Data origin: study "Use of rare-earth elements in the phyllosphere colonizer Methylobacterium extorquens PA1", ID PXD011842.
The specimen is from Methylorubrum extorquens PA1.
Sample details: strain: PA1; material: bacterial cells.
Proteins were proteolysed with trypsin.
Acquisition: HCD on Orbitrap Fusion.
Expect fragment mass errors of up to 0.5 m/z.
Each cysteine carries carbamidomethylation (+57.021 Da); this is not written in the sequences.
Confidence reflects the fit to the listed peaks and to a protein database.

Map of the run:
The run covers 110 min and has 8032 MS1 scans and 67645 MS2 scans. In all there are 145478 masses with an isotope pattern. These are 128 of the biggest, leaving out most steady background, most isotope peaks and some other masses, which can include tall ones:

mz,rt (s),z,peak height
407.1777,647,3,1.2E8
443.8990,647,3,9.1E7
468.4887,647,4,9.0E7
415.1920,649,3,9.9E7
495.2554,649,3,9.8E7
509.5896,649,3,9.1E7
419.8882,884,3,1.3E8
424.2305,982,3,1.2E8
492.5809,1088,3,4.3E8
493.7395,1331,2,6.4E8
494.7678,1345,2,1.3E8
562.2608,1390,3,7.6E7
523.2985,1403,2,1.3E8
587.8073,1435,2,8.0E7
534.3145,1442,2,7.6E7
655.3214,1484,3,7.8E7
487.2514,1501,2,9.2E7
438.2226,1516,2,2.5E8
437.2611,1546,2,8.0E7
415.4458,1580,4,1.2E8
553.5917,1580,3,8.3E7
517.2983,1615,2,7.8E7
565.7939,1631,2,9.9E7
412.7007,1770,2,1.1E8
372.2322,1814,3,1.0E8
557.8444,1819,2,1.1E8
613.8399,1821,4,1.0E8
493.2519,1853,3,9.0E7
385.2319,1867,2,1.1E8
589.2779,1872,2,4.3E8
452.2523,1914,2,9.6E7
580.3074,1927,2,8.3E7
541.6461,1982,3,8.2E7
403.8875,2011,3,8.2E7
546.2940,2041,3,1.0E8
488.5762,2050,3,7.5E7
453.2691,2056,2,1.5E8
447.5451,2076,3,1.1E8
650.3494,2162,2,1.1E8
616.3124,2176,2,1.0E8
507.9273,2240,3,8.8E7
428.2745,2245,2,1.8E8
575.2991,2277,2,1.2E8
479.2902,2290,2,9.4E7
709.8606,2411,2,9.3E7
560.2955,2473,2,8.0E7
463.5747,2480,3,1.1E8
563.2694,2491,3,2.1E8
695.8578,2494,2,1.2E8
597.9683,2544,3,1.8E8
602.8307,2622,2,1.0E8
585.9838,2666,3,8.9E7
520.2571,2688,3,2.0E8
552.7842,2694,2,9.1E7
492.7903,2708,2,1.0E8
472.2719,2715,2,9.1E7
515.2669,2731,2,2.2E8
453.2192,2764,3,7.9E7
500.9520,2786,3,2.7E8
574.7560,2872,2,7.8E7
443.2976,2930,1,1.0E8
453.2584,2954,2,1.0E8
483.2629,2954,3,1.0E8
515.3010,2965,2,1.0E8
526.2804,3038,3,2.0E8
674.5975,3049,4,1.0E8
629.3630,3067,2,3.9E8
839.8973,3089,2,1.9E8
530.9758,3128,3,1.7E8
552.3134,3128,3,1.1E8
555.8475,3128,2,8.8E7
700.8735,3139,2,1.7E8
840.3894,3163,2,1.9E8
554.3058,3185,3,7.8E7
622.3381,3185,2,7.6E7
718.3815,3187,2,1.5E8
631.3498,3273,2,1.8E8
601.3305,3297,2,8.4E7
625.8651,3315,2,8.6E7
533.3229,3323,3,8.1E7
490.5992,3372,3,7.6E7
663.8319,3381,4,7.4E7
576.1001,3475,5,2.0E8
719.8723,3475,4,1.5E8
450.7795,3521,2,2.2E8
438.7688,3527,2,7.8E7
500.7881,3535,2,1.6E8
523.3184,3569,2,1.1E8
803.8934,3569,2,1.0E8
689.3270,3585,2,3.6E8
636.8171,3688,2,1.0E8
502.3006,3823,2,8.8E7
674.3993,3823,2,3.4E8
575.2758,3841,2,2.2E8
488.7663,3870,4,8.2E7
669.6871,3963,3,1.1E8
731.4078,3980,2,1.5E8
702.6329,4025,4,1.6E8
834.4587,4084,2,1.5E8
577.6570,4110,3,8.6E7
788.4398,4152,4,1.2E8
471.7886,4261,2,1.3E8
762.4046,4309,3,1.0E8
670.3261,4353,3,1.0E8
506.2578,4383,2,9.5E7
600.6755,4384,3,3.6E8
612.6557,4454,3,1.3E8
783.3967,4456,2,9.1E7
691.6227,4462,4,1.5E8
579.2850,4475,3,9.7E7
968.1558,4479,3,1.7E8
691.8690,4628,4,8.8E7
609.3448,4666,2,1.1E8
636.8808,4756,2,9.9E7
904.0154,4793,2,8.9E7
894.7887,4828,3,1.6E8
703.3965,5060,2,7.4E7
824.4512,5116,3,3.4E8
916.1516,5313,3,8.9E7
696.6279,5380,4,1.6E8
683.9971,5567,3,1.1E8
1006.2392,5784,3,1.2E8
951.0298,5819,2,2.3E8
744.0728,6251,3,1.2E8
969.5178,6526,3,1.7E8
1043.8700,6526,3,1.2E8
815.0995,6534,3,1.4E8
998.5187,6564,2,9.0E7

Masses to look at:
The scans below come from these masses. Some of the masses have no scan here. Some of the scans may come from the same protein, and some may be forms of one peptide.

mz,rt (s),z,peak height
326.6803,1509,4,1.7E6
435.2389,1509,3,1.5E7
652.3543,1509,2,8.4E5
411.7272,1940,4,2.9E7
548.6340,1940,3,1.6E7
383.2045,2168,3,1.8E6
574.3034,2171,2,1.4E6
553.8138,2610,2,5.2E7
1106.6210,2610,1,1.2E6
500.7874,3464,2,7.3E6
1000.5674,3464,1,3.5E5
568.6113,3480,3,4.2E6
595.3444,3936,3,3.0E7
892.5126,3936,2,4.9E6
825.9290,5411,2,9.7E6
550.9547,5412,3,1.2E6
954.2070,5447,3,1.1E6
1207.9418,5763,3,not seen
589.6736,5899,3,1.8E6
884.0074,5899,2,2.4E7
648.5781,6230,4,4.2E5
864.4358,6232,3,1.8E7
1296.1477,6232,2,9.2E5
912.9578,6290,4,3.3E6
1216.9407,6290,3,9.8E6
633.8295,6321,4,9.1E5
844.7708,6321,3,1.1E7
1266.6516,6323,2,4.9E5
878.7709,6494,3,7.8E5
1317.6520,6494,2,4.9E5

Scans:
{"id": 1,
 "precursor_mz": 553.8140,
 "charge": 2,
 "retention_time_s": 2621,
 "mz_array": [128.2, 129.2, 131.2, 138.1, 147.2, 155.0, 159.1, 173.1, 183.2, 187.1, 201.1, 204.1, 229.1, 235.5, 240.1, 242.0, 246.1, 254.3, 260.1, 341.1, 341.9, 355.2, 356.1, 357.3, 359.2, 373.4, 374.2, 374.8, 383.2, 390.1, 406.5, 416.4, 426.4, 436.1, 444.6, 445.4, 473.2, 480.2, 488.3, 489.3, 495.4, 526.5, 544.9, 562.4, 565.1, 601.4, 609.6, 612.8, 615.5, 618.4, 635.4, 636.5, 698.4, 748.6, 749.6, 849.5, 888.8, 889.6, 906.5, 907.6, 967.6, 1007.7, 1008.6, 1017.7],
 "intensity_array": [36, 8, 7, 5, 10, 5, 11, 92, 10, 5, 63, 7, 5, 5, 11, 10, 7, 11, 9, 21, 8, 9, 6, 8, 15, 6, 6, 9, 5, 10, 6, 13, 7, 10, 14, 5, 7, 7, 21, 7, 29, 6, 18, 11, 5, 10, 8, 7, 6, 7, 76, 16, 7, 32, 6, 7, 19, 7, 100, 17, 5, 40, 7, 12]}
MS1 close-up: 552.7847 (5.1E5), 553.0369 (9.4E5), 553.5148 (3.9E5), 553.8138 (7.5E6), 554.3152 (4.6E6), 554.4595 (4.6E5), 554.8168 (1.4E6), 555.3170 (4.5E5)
Interpretation: VTGTIFNQVK [confident]
From: 30S ribosomal protein S1 (rpsA, A0A1S1P200, Methylorubrum extorquens)
Fragment annotation:
- 906.5: y8
- 173.1: a2
- 635.4: y5
- 201.1: b2
- 1007.7: y9
- 748.6: y6
- 495.4: y9-H2O++
- 488.3: y4
- 341.1: b4-H2O
- 544.9: precursor-H2O++
- 907.6: y8 iso1
- 636.5: y5 iso1
- 359.2: b4
- 416.4: y7-H2O++
- 240.1: b3-H2O
- 183.2: b2-H2O
- 601.4: b6-H2O
- 147.2: y1
- 374.8: y6++
- 357.3: y3-NH3
- 849.5: y7
- 1008.6: y9 iso1
- 246.1: y2
- 489.3: y4 iso1
- 889.6: y8-NH3
- 618.4: y5-NH3
- 749.6: y6 iso1

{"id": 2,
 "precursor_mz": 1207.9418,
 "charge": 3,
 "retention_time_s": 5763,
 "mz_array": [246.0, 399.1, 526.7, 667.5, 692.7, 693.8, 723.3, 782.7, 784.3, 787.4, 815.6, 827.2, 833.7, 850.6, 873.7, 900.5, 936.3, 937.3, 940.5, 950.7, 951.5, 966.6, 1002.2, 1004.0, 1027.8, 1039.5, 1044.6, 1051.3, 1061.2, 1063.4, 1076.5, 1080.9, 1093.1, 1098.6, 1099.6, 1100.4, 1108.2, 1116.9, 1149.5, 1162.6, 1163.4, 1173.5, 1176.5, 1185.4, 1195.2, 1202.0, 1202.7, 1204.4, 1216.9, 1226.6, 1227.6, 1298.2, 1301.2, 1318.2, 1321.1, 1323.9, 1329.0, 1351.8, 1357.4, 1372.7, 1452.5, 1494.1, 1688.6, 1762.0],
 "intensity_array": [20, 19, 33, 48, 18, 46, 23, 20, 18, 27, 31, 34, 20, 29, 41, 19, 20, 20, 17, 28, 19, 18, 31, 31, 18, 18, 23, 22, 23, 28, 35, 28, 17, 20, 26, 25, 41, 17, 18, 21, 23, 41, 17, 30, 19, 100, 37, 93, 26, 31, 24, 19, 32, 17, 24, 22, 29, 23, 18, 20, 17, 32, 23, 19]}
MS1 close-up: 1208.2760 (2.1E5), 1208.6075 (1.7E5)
Interpretation: no confident match

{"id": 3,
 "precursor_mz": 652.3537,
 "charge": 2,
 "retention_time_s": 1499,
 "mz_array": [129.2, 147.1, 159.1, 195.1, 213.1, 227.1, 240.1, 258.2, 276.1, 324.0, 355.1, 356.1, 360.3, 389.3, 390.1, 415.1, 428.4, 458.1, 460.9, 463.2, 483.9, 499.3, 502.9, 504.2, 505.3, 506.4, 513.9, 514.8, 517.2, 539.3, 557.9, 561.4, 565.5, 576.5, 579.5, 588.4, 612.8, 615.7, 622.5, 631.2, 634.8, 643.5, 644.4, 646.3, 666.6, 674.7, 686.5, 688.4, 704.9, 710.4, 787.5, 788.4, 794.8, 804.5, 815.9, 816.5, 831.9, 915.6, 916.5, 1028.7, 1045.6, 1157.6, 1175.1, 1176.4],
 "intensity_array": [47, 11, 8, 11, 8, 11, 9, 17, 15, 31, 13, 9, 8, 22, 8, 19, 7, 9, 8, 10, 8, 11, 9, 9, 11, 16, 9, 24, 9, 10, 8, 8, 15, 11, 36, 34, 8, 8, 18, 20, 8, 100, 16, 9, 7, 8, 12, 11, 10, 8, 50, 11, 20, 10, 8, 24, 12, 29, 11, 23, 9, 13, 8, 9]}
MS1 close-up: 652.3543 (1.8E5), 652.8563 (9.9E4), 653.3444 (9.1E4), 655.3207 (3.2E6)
Interpretation: REESWVKLEK [confident]
From: 30S ribosomal protein S1 (rpsA, A0A1S1P200, Methylorubrum extorquens)
Fragment annotation:
- 643.5: precursor-H2O++
- 787.5: b6
- 129.2: a1
- 579.5: b9++
- 915.6: b7
- 1028.7: b8
- 389.3: y3
- 415.1: b3
- 258.2: a2 or y2-H2O
- 276.1: y2
- 1157.6: b9
- 916.5: b7 iso1
- 499.3: y4-H2O
- 788.4: b6 iso1
- 147.1: y1
- 688.4: b5
- 517.2: y4
- 159.1: W immonium
- 390.1: y3 iso1

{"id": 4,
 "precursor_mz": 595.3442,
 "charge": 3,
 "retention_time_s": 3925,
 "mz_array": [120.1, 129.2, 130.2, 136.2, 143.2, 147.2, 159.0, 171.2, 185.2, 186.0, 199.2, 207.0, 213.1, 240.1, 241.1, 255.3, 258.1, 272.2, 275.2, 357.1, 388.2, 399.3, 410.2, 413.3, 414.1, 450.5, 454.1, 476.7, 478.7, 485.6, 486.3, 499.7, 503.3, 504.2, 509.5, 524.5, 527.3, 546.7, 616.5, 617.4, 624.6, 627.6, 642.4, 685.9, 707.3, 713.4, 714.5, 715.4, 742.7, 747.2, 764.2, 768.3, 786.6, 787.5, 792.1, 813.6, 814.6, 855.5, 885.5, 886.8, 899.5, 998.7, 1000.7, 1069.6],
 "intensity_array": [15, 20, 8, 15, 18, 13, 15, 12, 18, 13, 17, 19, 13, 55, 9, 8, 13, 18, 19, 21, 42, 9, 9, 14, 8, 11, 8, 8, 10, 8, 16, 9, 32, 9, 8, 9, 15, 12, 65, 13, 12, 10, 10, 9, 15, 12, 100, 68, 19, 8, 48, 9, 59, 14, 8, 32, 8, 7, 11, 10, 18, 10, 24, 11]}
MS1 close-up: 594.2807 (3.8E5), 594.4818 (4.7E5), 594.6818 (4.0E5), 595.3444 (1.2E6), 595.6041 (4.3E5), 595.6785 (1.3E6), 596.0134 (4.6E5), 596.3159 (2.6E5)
Interpretation: GTVVGIEKDVAVIDIGAK [confident]
From: 30S ribosomal protein S1 (rpsA, A0A1S1P200, Methylorubrum extorquens)
Fragment annotation:
- 714.5: y14++
- 715.4: y7
- 616.5: y6
- 786.6: y8
- 240.1: b3-H2O
- 764.2: y15++
- 388.2: y4
- 503.3: y5
- 813.6: y16++
- 1000.7: y10
- 275.2: y3
- 899.5: b9
- 159.0: b2
- 527.3: b6
- 787.5: y8 iso1
- 258.1: b3
- 147.2: y1
- 617.4: y6 iso1
- 885.5: y9
- 450.5: b9++
- 1069.6: b11
- 504.2: y5 iso1
- 499.7: b10++
- 685.9: y13++
- 747.2: b15-NH3++

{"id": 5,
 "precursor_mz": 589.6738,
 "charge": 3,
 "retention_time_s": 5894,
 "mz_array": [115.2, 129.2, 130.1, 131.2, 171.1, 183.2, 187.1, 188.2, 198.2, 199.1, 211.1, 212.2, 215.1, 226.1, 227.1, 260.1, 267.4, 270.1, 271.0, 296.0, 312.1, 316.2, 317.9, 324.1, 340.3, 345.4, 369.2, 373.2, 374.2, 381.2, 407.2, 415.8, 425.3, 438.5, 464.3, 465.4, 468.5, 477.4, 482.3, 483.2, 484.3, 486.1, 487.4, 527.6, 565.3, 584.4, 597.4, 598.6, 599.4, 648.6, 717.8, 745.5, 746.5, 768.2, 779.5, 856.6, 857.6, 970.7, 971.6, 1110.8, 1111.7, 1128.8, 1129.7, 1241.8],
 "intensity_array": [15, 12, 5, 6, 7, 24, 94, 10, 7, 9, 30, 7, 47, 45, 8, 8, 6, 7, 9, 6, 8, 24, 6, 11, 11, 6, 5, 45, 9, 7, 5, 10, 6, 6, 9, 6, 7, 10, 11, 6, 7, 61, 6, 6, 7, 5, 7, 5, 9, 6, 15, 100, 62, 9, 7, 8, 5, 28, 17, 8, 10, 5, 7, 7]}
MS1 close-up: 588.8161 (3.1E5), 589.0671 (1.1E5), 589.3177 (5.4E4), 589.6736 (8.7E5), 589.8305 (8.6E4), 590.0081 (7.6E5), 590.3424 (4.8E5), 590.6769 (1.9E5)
Interpretation: DVTPLLGTPQPFQILK [confident]
From: 30S ribosomal protein S1 (rpsA, A0A1S1P200, Methylorubrum extorquens)
Fragment annotation:
- 745.5: y6
- 187.1: a2
- 746.5: y6 iso1
- 486.1: y8++
- 215.1: b2
- 373.2: y3
- 970.7: y8
- 316.2: b3
- 971.6: y8 iso1
- 129.2: y1-H2O
- 1111.7: y10-NH3
- 374.2: y3 iso1
- 768.2: y14-H2O++
- 260.1: y2
- 856.6: y7-NH3
- 1241.8: y11
- 779.5: b8-H2O
- 484.3: y4-NH3
- 648.6: y5
- 857.6: y7-NH3 iso1
- 1128.8: y10

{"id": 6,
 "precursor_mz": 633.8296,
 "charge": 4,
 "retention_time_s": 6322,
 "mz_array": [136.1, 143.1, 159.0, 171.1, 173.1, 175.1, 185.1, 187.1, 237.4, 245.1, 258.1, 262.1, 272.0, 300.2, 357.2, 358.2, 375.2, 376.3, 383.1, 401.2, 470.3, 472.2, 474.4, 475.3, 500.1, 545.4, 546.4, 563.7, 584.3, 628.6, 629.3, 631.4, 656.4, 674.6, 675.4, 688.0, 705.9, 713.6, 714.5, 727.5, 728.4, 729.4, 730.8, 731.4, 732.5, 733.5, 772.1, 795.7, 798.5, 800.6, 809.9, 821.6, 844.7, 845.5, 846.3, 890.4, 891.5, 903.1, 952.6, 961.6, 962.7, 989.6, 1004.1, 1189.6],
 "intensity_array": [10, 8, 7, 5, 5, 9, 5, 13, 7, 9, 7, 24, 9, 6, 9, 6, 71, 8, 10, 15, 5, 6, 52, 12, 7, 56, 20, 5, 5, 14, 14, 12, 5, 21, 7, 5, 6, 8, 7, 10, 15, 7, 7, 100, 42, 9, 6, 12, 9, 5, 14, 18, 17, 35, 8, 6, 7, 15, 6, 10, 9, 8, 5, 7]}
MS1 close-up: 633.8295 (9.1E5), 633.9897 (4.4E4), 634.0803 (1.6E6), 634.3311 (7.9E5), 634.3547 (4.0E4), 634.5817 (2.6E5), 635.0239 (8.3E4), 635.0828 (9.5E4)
Interpretation: VGDEVEVYVDRIENALGEAVISR [confident]
From: 30S ribosomal protein S1 (rpsA, A0A1S1P200, Methylorubrum extorquens)
Fragment annotation:
- 731.4: y7
- 375.2: y3
- 545.4: y5
- 474.4: y4
- 732.5: y7 iso1
- 262.1: y2
- 674.6: y6
- 546.4: y5 iso1
- 821.6: y15++
- 844.7: y8 or b15++
- 728.4: b7
- 903.1: y16++
- 401.2: b4
- 809.9: b14++
- 629.3: b6
- 631.4: b11++
- 475.3: y4 iso1
- 136.1: Y immonium
- 383.1: b4-H2O
- 245.1: y2-NH3
- 272.0: b3
- 175.1: y1
- 376.3: y3 iso1
- 729.4: b7 iso1
- 891.5: b8
- 675.4: y6 iso1
- 500.1: b5
- 952.6: y17++
- 772.1: y14++
- 656.4: y6-H2O
- 688.0: b12++

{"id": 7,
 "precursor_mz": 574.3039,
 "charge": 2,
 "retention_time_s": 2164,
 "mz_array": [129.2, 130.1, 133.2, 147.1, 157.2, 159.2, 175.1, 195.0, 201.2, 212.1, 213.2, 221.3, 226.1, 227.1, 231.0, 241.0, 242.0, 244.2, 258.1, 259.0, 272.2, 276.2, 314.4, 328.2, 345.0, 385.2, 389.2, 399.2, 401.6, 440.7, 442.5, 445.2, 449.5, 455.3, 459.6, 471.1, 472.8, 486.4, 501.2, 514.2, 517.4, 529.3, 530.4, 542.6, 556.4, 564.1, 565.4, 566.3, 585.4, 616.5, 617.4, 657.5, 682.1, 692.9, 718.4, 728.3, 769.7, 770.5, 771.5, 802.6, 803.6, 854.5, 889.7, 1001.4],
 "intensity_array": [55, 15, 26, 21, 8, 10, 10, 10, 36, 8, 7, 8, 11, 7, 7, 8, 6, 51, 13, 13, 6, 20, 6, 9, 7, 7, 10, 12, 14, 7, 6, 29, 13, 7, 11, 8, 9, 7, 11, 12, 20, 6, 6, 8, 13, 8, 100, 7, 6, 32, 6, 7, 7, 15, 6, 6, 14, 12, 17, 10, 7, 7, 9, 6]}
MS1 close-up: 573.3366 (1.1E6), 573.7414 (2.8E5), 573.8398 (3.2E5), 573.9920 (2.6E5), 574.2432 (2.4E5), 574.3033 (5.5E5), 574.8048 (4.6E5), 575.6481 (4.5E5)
Against scan 3, the neutral mass is about 156.10 Da lighter. The peaks in common include that scan's y1, y2, y3 and y4. Shifted by that mass: that scan's b9 to 1001.4 (b8 here).
Interpretation: EESWVKLEK [confident]
From: 30S ribosomal protein S1 (rpsA, A0A1S1P200, Methylorubrum extorquens)
Fragment annotation:
- 565.4: precursor-H2O++
- 129.2: y1-H2O
- 616.5: y5
- 147.1: y1
- 276.2: y2
- 517.4: y4
- 258.1: y2-H2O
- 514.2: b4-H2O
- 389.2: y3
- 802.6: y6
- 159.2: W immonium
- 889.7: y7
- 328.2: b3-H2O
- 241.0: b2-H2O
- 854.5: b7-H2O
- 803.6: y6 iso1
- 617.4: y5 iso1
- 1001.4: b8

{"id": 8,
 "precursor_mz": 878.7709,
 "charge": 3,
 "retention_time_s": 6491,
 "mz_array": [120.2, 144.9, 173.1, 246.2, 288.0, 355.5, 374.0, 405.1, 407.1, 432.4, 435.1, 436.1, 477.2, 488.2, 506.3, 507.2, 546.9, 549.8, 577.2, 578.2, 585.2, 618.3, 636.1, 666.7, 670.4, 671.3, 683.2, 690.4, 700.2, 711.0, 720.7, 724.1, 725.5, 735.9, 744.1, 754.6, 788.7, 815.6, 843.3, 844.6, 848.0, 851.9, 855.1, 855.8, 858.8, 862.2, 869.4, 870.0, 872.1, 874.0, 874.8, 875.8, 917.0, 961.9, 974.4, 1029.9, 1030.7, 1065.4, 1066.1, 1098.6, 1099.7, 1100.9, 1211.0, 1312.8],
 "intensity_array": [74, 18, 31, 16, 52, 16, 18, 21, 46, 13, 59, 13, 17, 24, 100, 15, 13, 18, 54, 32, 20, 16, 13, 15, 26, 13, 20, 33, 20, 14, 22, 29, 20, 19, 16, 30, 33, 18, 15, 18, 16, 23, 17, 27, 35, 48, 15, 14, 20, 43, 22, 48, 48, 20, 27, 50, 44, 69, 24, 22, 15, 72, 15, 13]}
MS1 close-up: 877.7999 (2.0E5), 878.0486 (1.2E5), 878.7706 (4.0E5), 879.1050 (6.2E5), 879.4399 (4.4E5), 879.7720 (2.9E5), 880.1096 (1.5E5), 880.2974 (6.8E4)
Interpretation: [+43.0058]-EDFAALLEESFLQHEITEGSVVK [probable]
From: 30S ribosomal protein S1 (rpsA, A0A1S1P200, Methylorubrum extorquens)
Fragment annotation:
- 506.3: b4
- 120.2: F immonium
- 1100.9: y20++
- 1065.4: y19++
- 435.1: b3
- 577.2: b5
- 288.0: b2
- 1029.9: y18++
- 407.1: a3
- 690.4: b6
- 173.1: b1
- 670.4: y12++
- 488.2: b4-H2O
- 851.9: y15++
- 1098.6: y10
- 549.8: y10++
- 744.1: y13++
- 246.2: y2
- 618.3: y6
- 1099.7: y10 iso1
- 507.2: b4 iso1
- 436.1: b3 iso1
- 432.4: y4

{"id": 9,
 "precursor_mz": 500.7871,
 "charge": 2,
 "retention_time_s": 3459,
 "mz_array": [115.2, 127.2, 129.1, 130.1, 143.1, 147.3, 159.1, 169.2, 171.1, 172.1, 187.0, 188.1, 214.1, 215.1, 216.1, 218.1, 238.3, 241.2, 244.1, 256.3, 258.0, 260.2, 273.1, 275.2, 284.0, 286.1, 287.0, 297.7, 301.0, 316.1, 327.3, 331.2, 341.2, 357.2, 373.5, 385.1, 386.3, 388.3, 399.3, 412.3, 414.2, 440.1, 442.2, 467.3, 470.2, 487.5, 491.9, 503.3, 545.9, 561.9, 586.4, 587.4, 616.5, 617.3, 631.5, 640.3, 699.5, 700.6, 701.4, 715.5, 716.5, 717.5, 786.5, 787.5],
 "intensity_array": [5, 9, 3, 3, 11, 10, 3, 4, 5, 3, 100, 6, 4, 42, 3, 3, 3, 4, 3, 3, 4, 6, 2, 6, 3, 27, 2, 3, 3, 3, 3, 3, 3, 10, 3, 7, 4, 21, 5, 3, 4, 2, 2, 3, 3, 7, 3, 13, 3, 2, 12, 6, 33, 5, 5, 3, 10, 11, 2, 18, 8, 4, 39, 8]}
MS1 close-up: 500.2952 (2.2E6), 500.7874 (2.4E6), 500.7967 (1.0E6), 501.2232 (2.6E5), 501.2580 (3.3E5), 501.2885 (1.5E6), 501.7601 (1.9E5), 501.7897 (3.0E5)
Relative to scan 4, the neutral mass is about 783.45 Da lighter. Recurring here: scan 4's y1, y3, y4, y5, y6, y7 and y8. Shifted by that mass: that scan's b11 to 286.1 (b3 here).
Interpretation: DVAVIDIGAK [confident]
From: 30S ribosomal protein S1 (rpsA, A0A1S1P200, Methylorubrum extorquens)
Fragment annotation:
- 187.0: a2
- 215.1: b2
- 786.5: y8
- 616.5: y6
- 286.1: b3
- 388.3: y4
- 715.5: y7
- 503.3: y5
- 357.2: a4
- 147.3: y1
- 787.5: y8 iso1
- 716.5: y7 iso1
- 275.2: y3
- 617.3: y6 iso1
- 129.1: y1-H2O
- 218.1: y2

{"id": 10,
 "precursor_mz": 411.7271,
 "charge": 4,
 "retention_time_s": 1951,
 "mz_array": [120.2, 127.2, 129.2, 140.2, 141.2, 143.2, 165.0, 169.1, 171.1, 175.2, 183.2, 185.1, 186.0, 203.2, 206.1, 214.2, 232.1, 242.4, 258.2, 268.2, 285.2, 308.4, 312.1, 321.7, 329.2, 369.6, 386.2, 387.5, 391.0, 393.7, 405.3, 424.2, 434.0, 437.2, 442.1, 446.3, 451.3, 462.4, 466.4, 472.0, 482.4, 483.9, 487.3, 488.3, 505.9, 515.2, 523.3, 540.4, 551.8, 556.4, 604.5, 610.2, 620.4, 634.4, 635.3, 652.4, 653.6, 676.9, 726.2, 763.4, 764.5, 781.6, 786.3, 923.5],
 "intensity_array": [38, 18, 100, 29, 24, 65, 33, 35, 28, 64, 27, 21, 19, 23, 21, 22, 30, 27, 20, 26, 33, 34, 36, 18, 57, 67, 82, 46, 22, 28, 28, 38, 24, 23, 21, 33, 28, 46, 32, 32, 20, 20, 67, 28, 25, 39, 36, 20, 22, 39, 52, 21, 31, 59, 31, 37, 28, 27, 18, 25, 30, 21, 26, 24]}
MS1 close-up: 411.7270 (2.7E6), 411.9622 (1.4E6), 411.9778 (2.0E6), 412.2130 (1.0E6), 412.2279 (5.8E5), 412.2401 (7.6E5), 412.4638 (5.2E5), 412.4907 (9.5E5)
Interpretation: TEGRVPLKEFTGPGR [confident]
From: 30S ribosomal protein S1 (rpsA, A0A1S1P200, Methylorubrum extorquens)
Fragment annotation:
- 386.2: y4
- 487.3: y5
- 175.2: y1
- 634.4: y6
- 329.2: y3
- 515.2: y14+++
- 120.2: F immonium
- 446.3: y8++
- 472.0: y13+++ or b13+++
- 635.3: y6 iso1
- 232.1: y2
- 488.3: y5 iso1
- 763.4: y7
- 505.9: b9++
- 203.2: a2

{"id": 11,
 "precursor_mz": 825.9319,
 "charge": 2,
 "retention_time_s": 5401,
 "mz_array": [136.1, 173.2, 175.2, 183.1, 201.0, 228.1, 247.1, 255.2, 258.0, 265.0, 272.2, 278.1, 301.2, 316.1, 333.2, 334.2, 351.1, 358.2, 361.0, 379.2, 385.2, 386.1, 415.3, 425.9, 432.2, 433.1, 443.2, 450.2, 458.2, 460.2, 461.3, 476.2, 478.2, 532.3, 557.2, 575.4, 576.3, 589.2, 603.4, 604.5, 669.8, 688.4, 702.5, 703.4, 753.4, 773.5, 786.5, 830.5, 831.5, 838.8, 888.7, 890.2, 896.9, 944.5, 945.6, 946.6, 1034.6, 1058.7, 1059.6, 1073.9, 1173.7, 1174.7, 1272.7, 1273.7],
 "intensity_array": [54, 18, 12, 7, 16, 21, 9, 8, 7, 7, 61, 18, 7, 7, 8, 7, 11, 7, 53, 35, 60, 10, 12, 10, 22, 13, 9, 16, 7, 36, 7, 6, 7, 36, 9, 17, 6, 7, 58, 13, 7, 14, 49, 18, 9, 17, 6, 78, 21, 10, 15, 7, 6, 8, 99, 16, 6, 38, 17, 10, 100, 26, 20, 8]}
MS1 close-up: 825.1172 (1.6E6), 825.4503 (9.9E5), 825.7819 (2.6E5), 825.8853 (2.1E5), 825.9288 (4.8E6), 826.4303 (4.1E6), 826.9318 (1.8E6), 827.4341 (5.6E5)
Interpretation: GGYTVDLDGAVAFLPR [confident]
From: 30S ribosomal protein S1 (rpsA, A0A1S1P200, Methylorubrum extorquens)
Fragment annotation:
- 1173.7: y11
- 945.6: y9
- 830.5: y8
- 272.2: y2
- 385.2: y3
- 603.4: y5
- 136.1: Y immonium
- 702.5: y6
- 1058.7: y10
- 460.2: b5-H2O
- 532.3: y4
- 379.2: b4
- 1174.7: y11 iso1
- 831.5: y8 iso1
- 1272.7: y12
- 278.1: b3
- 703.4: y6 iso1
- 1059.6: y10 iso1
- 773.5: y7
- 575.4: b6-H2O
- 946.6: y9 iso1
- 450.2: a5
- 688.4: b7-H2O
- 604.5: y5 iso1
- 175.2: y1
- 386.1: y3 iso1
- 1273.7: y12 iso1
- 255.2: y2-NH3
- 478.2: b5
- 461.3: b5-H2O iso1

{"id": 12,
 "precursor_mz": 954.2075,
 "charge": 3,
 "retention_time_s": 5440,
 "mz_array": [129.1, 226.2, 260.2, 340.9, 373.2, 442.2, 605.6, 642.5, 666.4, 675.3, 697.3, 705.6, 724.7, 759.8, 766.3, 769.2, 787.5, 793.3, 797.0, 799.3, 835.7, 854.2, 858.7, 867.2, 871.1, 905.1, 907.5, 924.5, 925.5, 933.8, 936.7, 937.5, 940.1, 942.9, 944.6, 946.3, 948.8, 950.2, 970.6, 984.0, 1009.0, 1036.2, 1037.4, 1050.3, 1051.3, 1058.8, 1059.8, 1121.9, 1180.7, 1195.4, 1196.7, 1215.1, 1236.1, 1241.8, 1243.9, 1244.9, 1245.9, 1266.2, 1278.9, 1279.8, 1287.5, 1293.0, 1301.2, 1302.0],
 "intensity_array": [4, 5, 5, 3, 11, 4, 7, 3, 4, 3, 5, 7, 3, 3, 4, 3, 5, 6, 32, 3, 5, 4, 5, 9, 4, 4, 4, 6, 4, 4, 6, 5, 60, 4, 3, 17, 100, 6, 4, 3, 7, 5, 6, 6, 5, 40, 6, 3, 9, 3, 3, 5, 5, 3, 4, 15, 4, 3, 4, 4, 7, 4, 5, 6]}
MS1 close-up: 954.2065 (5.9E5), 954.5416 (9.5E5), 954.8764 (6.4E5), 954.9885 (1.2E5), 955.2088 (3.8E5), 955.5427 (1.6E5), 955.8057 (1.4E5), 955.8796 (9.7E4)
Interpretation: [+43.0058]-SQVDIRPVRDVTPLLGTPQPFQILK [unlikely]
From: 30S ribosomal protein S1 (rpsA, A0A1S1P200, Methylorubrum extorquens), if the peptide is right
Fragment annotation:
- 1058.8: b19++
- 797.0: y21+++
- 946.3: b17++
- 1244.9: b22++
- 373.2: y3
- 867.2: b15++
- 1180.7: b21++
- 705.6: b12++
- 260.2: y2
- 1301.2: b23++
- 129.1: y1-H2O
- 970.6: y8
- 1241.8: y11

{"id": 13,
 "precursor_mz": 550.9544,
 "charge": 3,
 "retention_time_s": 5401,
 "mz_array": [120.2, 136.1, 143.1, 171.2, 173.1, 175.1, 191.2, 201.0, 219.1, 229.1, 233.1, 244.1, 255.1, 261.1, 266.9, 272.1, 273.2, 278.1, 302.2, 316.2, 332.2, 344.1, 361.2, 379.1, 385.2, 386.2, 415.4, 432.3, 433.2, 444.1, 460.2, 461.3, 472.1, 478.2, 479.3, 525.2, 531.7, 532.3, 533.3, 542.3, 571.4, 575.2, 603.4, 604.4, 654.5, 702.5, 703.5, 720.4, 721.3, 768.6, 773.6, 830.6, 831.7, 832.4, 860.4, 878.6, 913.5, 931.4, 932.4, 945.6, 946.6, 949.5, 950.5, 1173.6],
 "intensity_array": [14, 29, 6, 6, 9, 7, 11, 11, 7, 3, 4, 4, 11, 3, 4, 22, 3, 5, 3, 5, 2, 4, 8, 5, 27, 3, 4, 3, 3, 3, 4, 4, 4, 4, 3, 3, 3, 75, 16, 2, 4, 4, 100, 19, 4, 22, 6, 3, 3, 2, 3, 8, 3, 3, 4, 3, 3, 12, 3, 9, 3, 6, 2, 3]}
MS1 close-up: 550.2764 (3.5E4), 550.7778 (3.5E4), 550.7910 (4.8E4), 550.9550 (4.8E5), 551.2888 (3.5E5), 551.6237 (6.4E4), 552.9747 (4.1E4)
The same neutral mass as scan 11, at another charge and at about the same time. Shared peaks include scan 11's y3, y4, y5, y6, y7, y8, y9 and y11.
Interpretation: GGYTVDLDGAVAFLPR [confident]
From: 30S ribosomal protein S1 (rpsA, A0A1S1P200, Methylorubrum extorquens)
Fragment annotation:
- 603.4: y5
- 532.3: y4
- 136.1: Y immonium
- 385.2: y3
- 272.1: y2
- 702.5: y6
- 604.4: y5 iso1
- 533.3: y4 iso1
- 120.2: F immonium
- 931.4: b10-H2O
- 255.1: y2-NH3
- 945.6: y9
- 830.6: y8
- 361.2: b4-H2O
- 175.1: y1
- 703.5: y6 iso1
- 949.5: b10
- 278.1: b3
- 379.1: b4
- 860.4: b9-H2O
- 460.2: b5-H2O
- 478.2: b5
- 386.2: y3 iso1
- 773.6: y7
- 831.7: y8 iso1
- 1173.6: y11
- 302.2: y5++
- 932.4: b10-H2O iso1
- 946.6: y9 iso1
- 950.5: b10 iso1

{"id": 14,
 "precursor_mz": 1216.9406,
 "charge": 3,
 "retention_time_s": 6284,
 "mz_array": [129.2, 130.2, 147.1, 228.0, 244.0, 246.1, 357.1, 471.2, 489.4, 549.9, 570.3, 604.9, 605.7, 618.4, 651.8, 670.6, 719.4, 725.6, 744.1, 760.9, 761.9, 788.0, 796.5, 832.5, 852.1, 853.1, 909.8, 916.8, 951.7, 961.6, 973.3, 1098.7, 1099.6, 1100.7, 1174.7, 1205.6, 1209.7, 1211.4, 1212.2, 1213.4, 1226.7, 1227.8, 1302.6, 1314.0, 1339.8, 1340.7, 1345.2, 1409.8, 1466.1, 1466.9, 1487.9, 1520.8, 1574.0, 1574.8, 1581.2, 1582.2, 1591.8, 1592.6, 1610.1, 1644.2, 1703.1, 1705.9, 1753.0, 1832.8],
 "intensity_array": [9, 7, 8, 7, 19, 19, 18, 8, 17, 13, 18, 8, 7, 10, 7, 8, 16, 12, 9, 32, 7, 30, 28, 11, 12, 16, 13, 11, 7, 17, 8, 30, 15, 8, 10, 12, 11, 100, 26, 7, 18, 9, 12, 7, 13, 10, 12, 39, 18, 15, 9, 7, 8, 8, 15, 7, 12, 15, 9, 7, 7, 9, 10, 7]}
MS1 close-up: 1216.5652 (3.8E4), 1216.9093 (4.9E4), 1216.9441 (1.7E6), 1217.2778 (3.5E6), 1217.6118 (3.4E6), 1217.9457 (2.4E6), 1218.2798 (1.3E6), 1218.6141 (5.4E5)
Compared with scan 8, this peptide measures about 1014.51 Da heavier. Recurring here: that scan's y2, y6, y10, y10++, y12++ and y15++. Moved by the same mass: that scan's b2 to 1302.6 (b13 here), b4 to 1520.8 (b15 here), b5 to 1591.8 (b16 here).
Interpretation: [+27.9949]-SAGLNVSSSAREDFAALLEESFLQHEITEGSVVK [probable]
From: 30S ribosomal protein S1 (rpsA, A0A1S1P200, Methylorubrum extorquens)
Fragment annotation:
- 1409.8: y25++
- 760.9: b15++
- 1098.7: y10
- 796.5: b16++
- 244.0: b3
- 246.1: y2
- 570.3: b6
- 1226.7: y11
- 357.1: b4
- 1466.1: b27++
- 961.6: y9
- 489.4: y5
- 719.4: y7
- 853.1: b17++
- 1099.6: y10 iso1
- 909.8: b18++
- 1339.8: y12
- 549.9: y10++
- 725.6: b14++
- 852.1: y15++
- 1591.8: b16
- 1302.6: b13
- 1209.7: y11-NH3
- 832.5: y8
- 916.8: y24+++ or y16++
- 618.4: y6
- 1340.7: y12 iso1
- 1227.8: y11 iso1
- 1487.9: y27-H2O++
- 129.2: y1-H2O
- 744.1: y13++ or b8
- 147.1: y1
- 973.3: y17++
- 471.2: b5
- 1574.0: y14
- 670.6: y12++
- 228.0: y2-H2O
- 1520.8: b15
- 651.8: b13++

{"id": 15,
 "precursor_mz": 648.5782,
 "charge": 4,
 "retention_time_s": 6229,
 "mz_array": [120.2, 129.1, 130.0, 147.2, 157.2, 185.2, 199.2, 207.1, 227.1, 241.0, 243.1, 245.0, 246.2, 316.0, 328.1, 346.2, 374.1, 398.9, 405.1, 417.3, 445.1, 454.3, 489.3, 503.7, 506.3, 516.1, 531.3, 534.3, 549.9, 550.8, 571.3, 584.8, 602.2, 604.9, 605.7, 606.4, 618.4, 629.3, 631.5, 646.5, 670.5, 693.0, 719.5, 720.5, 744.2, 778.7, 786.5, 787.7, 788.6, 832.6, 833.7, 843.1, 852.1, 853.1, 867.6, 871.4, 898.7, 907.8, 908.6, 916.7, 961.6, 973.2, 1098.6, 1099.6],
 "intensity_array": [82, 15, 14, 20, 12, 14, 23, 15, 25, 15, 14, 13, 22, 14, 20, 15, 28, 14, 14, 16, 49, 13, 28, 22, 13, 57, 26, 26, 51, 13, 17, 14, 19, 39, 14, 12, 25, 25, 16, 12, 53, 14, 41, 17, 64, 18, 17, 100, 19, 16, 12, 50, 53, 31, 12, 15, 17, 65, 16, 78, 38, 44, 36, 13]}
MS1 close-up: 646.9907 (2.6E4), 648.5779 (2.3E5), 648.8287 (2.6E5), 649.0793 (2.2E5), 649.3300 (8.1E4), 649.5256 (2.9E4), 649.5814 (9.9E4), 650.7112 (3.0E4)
Compared with scan 8, this peptide measures about 43.01 Da lighter. The peaks in common include that scan's y2, y6, y10, y10++, y12++, y13++ and y15++. Shifted by that mass: that scan's b5 to 534.3.
Interpretation: EDFAALLEESFLQHEITEGSVVK [confident]
From: 30S ribosomal protein S1 (rpsA, A0A1S1P200, Methylorubrum extorquens)
Fragment annotation:
- 787.7: y14++
- 120.2: F immonium
- 916.7: y16++
- 744.2: y13++
- 852.1: y15++
- 670.5: y12++
- 549.9: y10++
- 973.2: y17++
- 719.5: y7
- 961.6: y9
- 1098.6: y10
- 489.3: y5
- 534.3: b5
- 227.1: b2-H2O
- 618.4: y6
- 629.3: b6-H2O
- 246.2: y2
- 147.2: y1
- 778.7: y14-H2O++
- 720.5: y7 iso1
- 832.6: y8
- 871.4: b8-H2O or b15-H2O++
- 129.1: y1-H2O
- 1099.6: y10 iso1
- 506.3: a5

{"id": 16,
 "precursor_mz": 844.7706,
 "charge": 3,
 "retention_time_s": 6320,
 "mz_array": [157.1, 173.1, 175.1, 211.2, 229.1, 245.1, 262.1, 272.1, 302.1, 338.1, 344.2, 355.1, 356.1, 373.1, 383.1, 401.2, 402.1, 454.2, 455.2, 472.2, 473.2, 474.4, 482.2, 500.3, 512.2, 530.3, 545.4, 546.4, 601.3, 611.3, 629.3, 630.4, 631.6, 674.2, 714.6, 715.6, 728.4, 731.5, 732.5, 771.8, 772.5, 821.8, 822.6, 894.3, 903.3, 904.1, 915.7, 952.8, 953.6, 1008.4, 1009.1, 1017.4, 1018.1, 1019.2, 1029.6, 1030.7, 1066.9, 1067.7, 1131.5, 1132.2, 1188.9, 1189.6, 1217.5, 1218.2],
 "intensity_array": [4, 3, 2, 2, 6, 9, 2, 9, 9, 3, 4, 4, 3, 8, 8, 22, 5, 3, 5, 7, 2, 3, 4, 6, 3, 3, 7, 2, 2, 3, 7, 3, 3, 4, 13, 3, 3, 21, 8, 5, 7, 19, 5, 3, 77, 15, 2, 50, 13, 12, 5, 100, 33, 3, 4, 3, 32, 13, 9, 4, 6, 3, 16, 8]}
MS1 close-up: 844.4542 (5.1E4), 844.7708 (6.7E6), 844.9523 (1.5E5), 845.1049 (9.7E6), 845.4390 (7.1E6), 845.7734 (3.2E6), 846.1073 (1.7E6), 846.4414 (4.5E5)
The same neutral mass as scan 6, in a different charge state and at about the same time. Shared peaks include scan 6's b7, y1, y4, y5, y7, y15++, y16++ and y17++.
Interpretation: VGDEVEVYVDRIENALGEAVISR [confident]
From: 30S ribosomal protein S1 (rpsA, A0A1S1P200, Methylorubrum extorquens)
Fragment annotation:
- 1017.4: y18++
- 903.3: y16++
- 952.8: y17++
- 1066.9: y19++
- 401.2: b4
- 731.5: y7
- 821.8: y15++
- 1217.5: y22++
- 714.6: y13++
- 1008.4: y18-H2O++ or y18-NH3++
- 1131.5: y20++
- 245.1: y2-NH3
- 272.1: b3
- 732.5: y7 iso1
- 383.1: b4-H2O
- 545.4: y5
- 629.3: b6
- 500.3: b5
- 402.1: b4 iso1
- 482.2: b5-H2O
- 1029.6: y10
- 611.3: b6-H2O
- 474.4: y4
- 728.4: b7
- 630.4: b6 iso1
- 1030.7: y10 iso1
- 175.1: y1
- 546.4: y5 iso1
- 915.7: y9
- 601.3: a6

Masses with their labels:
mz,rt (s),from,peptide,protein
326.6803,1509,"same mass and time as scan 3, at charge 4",REESWVKLEK,rpsA
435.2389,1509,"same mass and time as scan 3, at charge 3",REESWVKLEK,rpsA
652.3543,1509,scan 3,REESWVKLEK,rpsA
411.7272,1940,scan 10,TEGRVPLKEFTGPGR,rpsA
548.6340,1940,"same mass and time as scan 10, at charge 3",TEGRVPLKEFTGPGR,rpsA
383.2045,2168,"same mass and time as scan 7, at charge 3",EESWVKLEK,rpsA
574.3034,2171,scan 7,EESWVKLEK,rpsA
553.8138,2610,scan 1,VTGTIFNQVK,rpsA
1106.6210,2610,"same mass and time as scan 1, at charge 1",VTGTIFNQVK,rpsA
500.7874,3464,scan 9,DVAVIDIGAK,rpsA
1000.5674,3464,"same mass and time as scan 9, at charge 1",DVAVIDIGAK,rpsA
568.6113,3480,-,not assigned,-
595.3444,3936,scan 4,GTVVGIEKDVAVIDIGAK,rpsA
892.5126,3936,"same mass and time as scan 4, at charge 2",GTVVGIEKDVAVIDIGAK,rpsA
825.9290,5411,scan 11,GGYTVDLDGAVAFLPR,rpsA
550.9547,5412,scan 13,GGYTVDLDGAVAFLPR,rpsA
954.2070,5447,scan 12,[+43.0058]-SQVDIRPVRDVTPLLGTPQPFQILK (only a guess),"rpsA, if the peptide is right"
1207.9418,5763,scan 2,not assigned,-
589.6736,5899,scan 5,DVTPLLGTPQPFQILK,rpsA
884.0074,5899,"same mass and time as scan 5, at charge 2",DVTPLLGTPQPFQILK,rpsA
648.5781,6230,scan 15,EDFAALLEESFLQHEITEGSVVK,rpsA
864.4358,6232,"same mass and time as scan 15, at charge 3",EDFAALLEESFLQHEITEGSVVK,rpsA
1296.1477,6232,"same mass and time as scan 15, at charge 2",EDFAALLEESFLQHEITEGSVVK,rpsA
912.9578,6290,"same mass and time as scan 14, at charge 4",[+27.9949]-SAGLNVSSSAREDFAALLEESFLQHEITEGSVVK,rpsA
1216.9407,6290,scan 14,[+27.9949]-SAGLNVSSSAREDFAALLEESFLQHEITEGSVVK,rpsA
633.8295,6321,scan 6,VGDEVEVYVDRIENALGEAVISR,rpsA
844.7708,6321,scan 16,VGDEVEVYVDRIENALGEAVISR,rpsA
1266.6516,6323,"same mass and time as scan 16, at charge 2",VGDEVEVYVDRIENALGEAVISR,rpsA
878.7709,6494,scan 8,[+43.0058]-EDFAALLEESFLQHEITEGSVVK,rpsA
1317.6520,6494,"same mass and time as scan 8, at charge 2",[+43.0058]-EDFAALLEESFLQHEITEGSVVK,rpsA

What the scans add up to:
- Scans 1, 3, 4, 5, 6, 7, 8, 9, 10, 11, 13, 14, 15 and 16: 11 peptides of 30S ribosomal protein S1 (rpsA, A0A1S1P200, Methylorubrum extorquens). These scans cover residues 2-68, 74-96, 101-110, 118-143 and 153-168 of its 570 residues. Scan 12 may belong here too.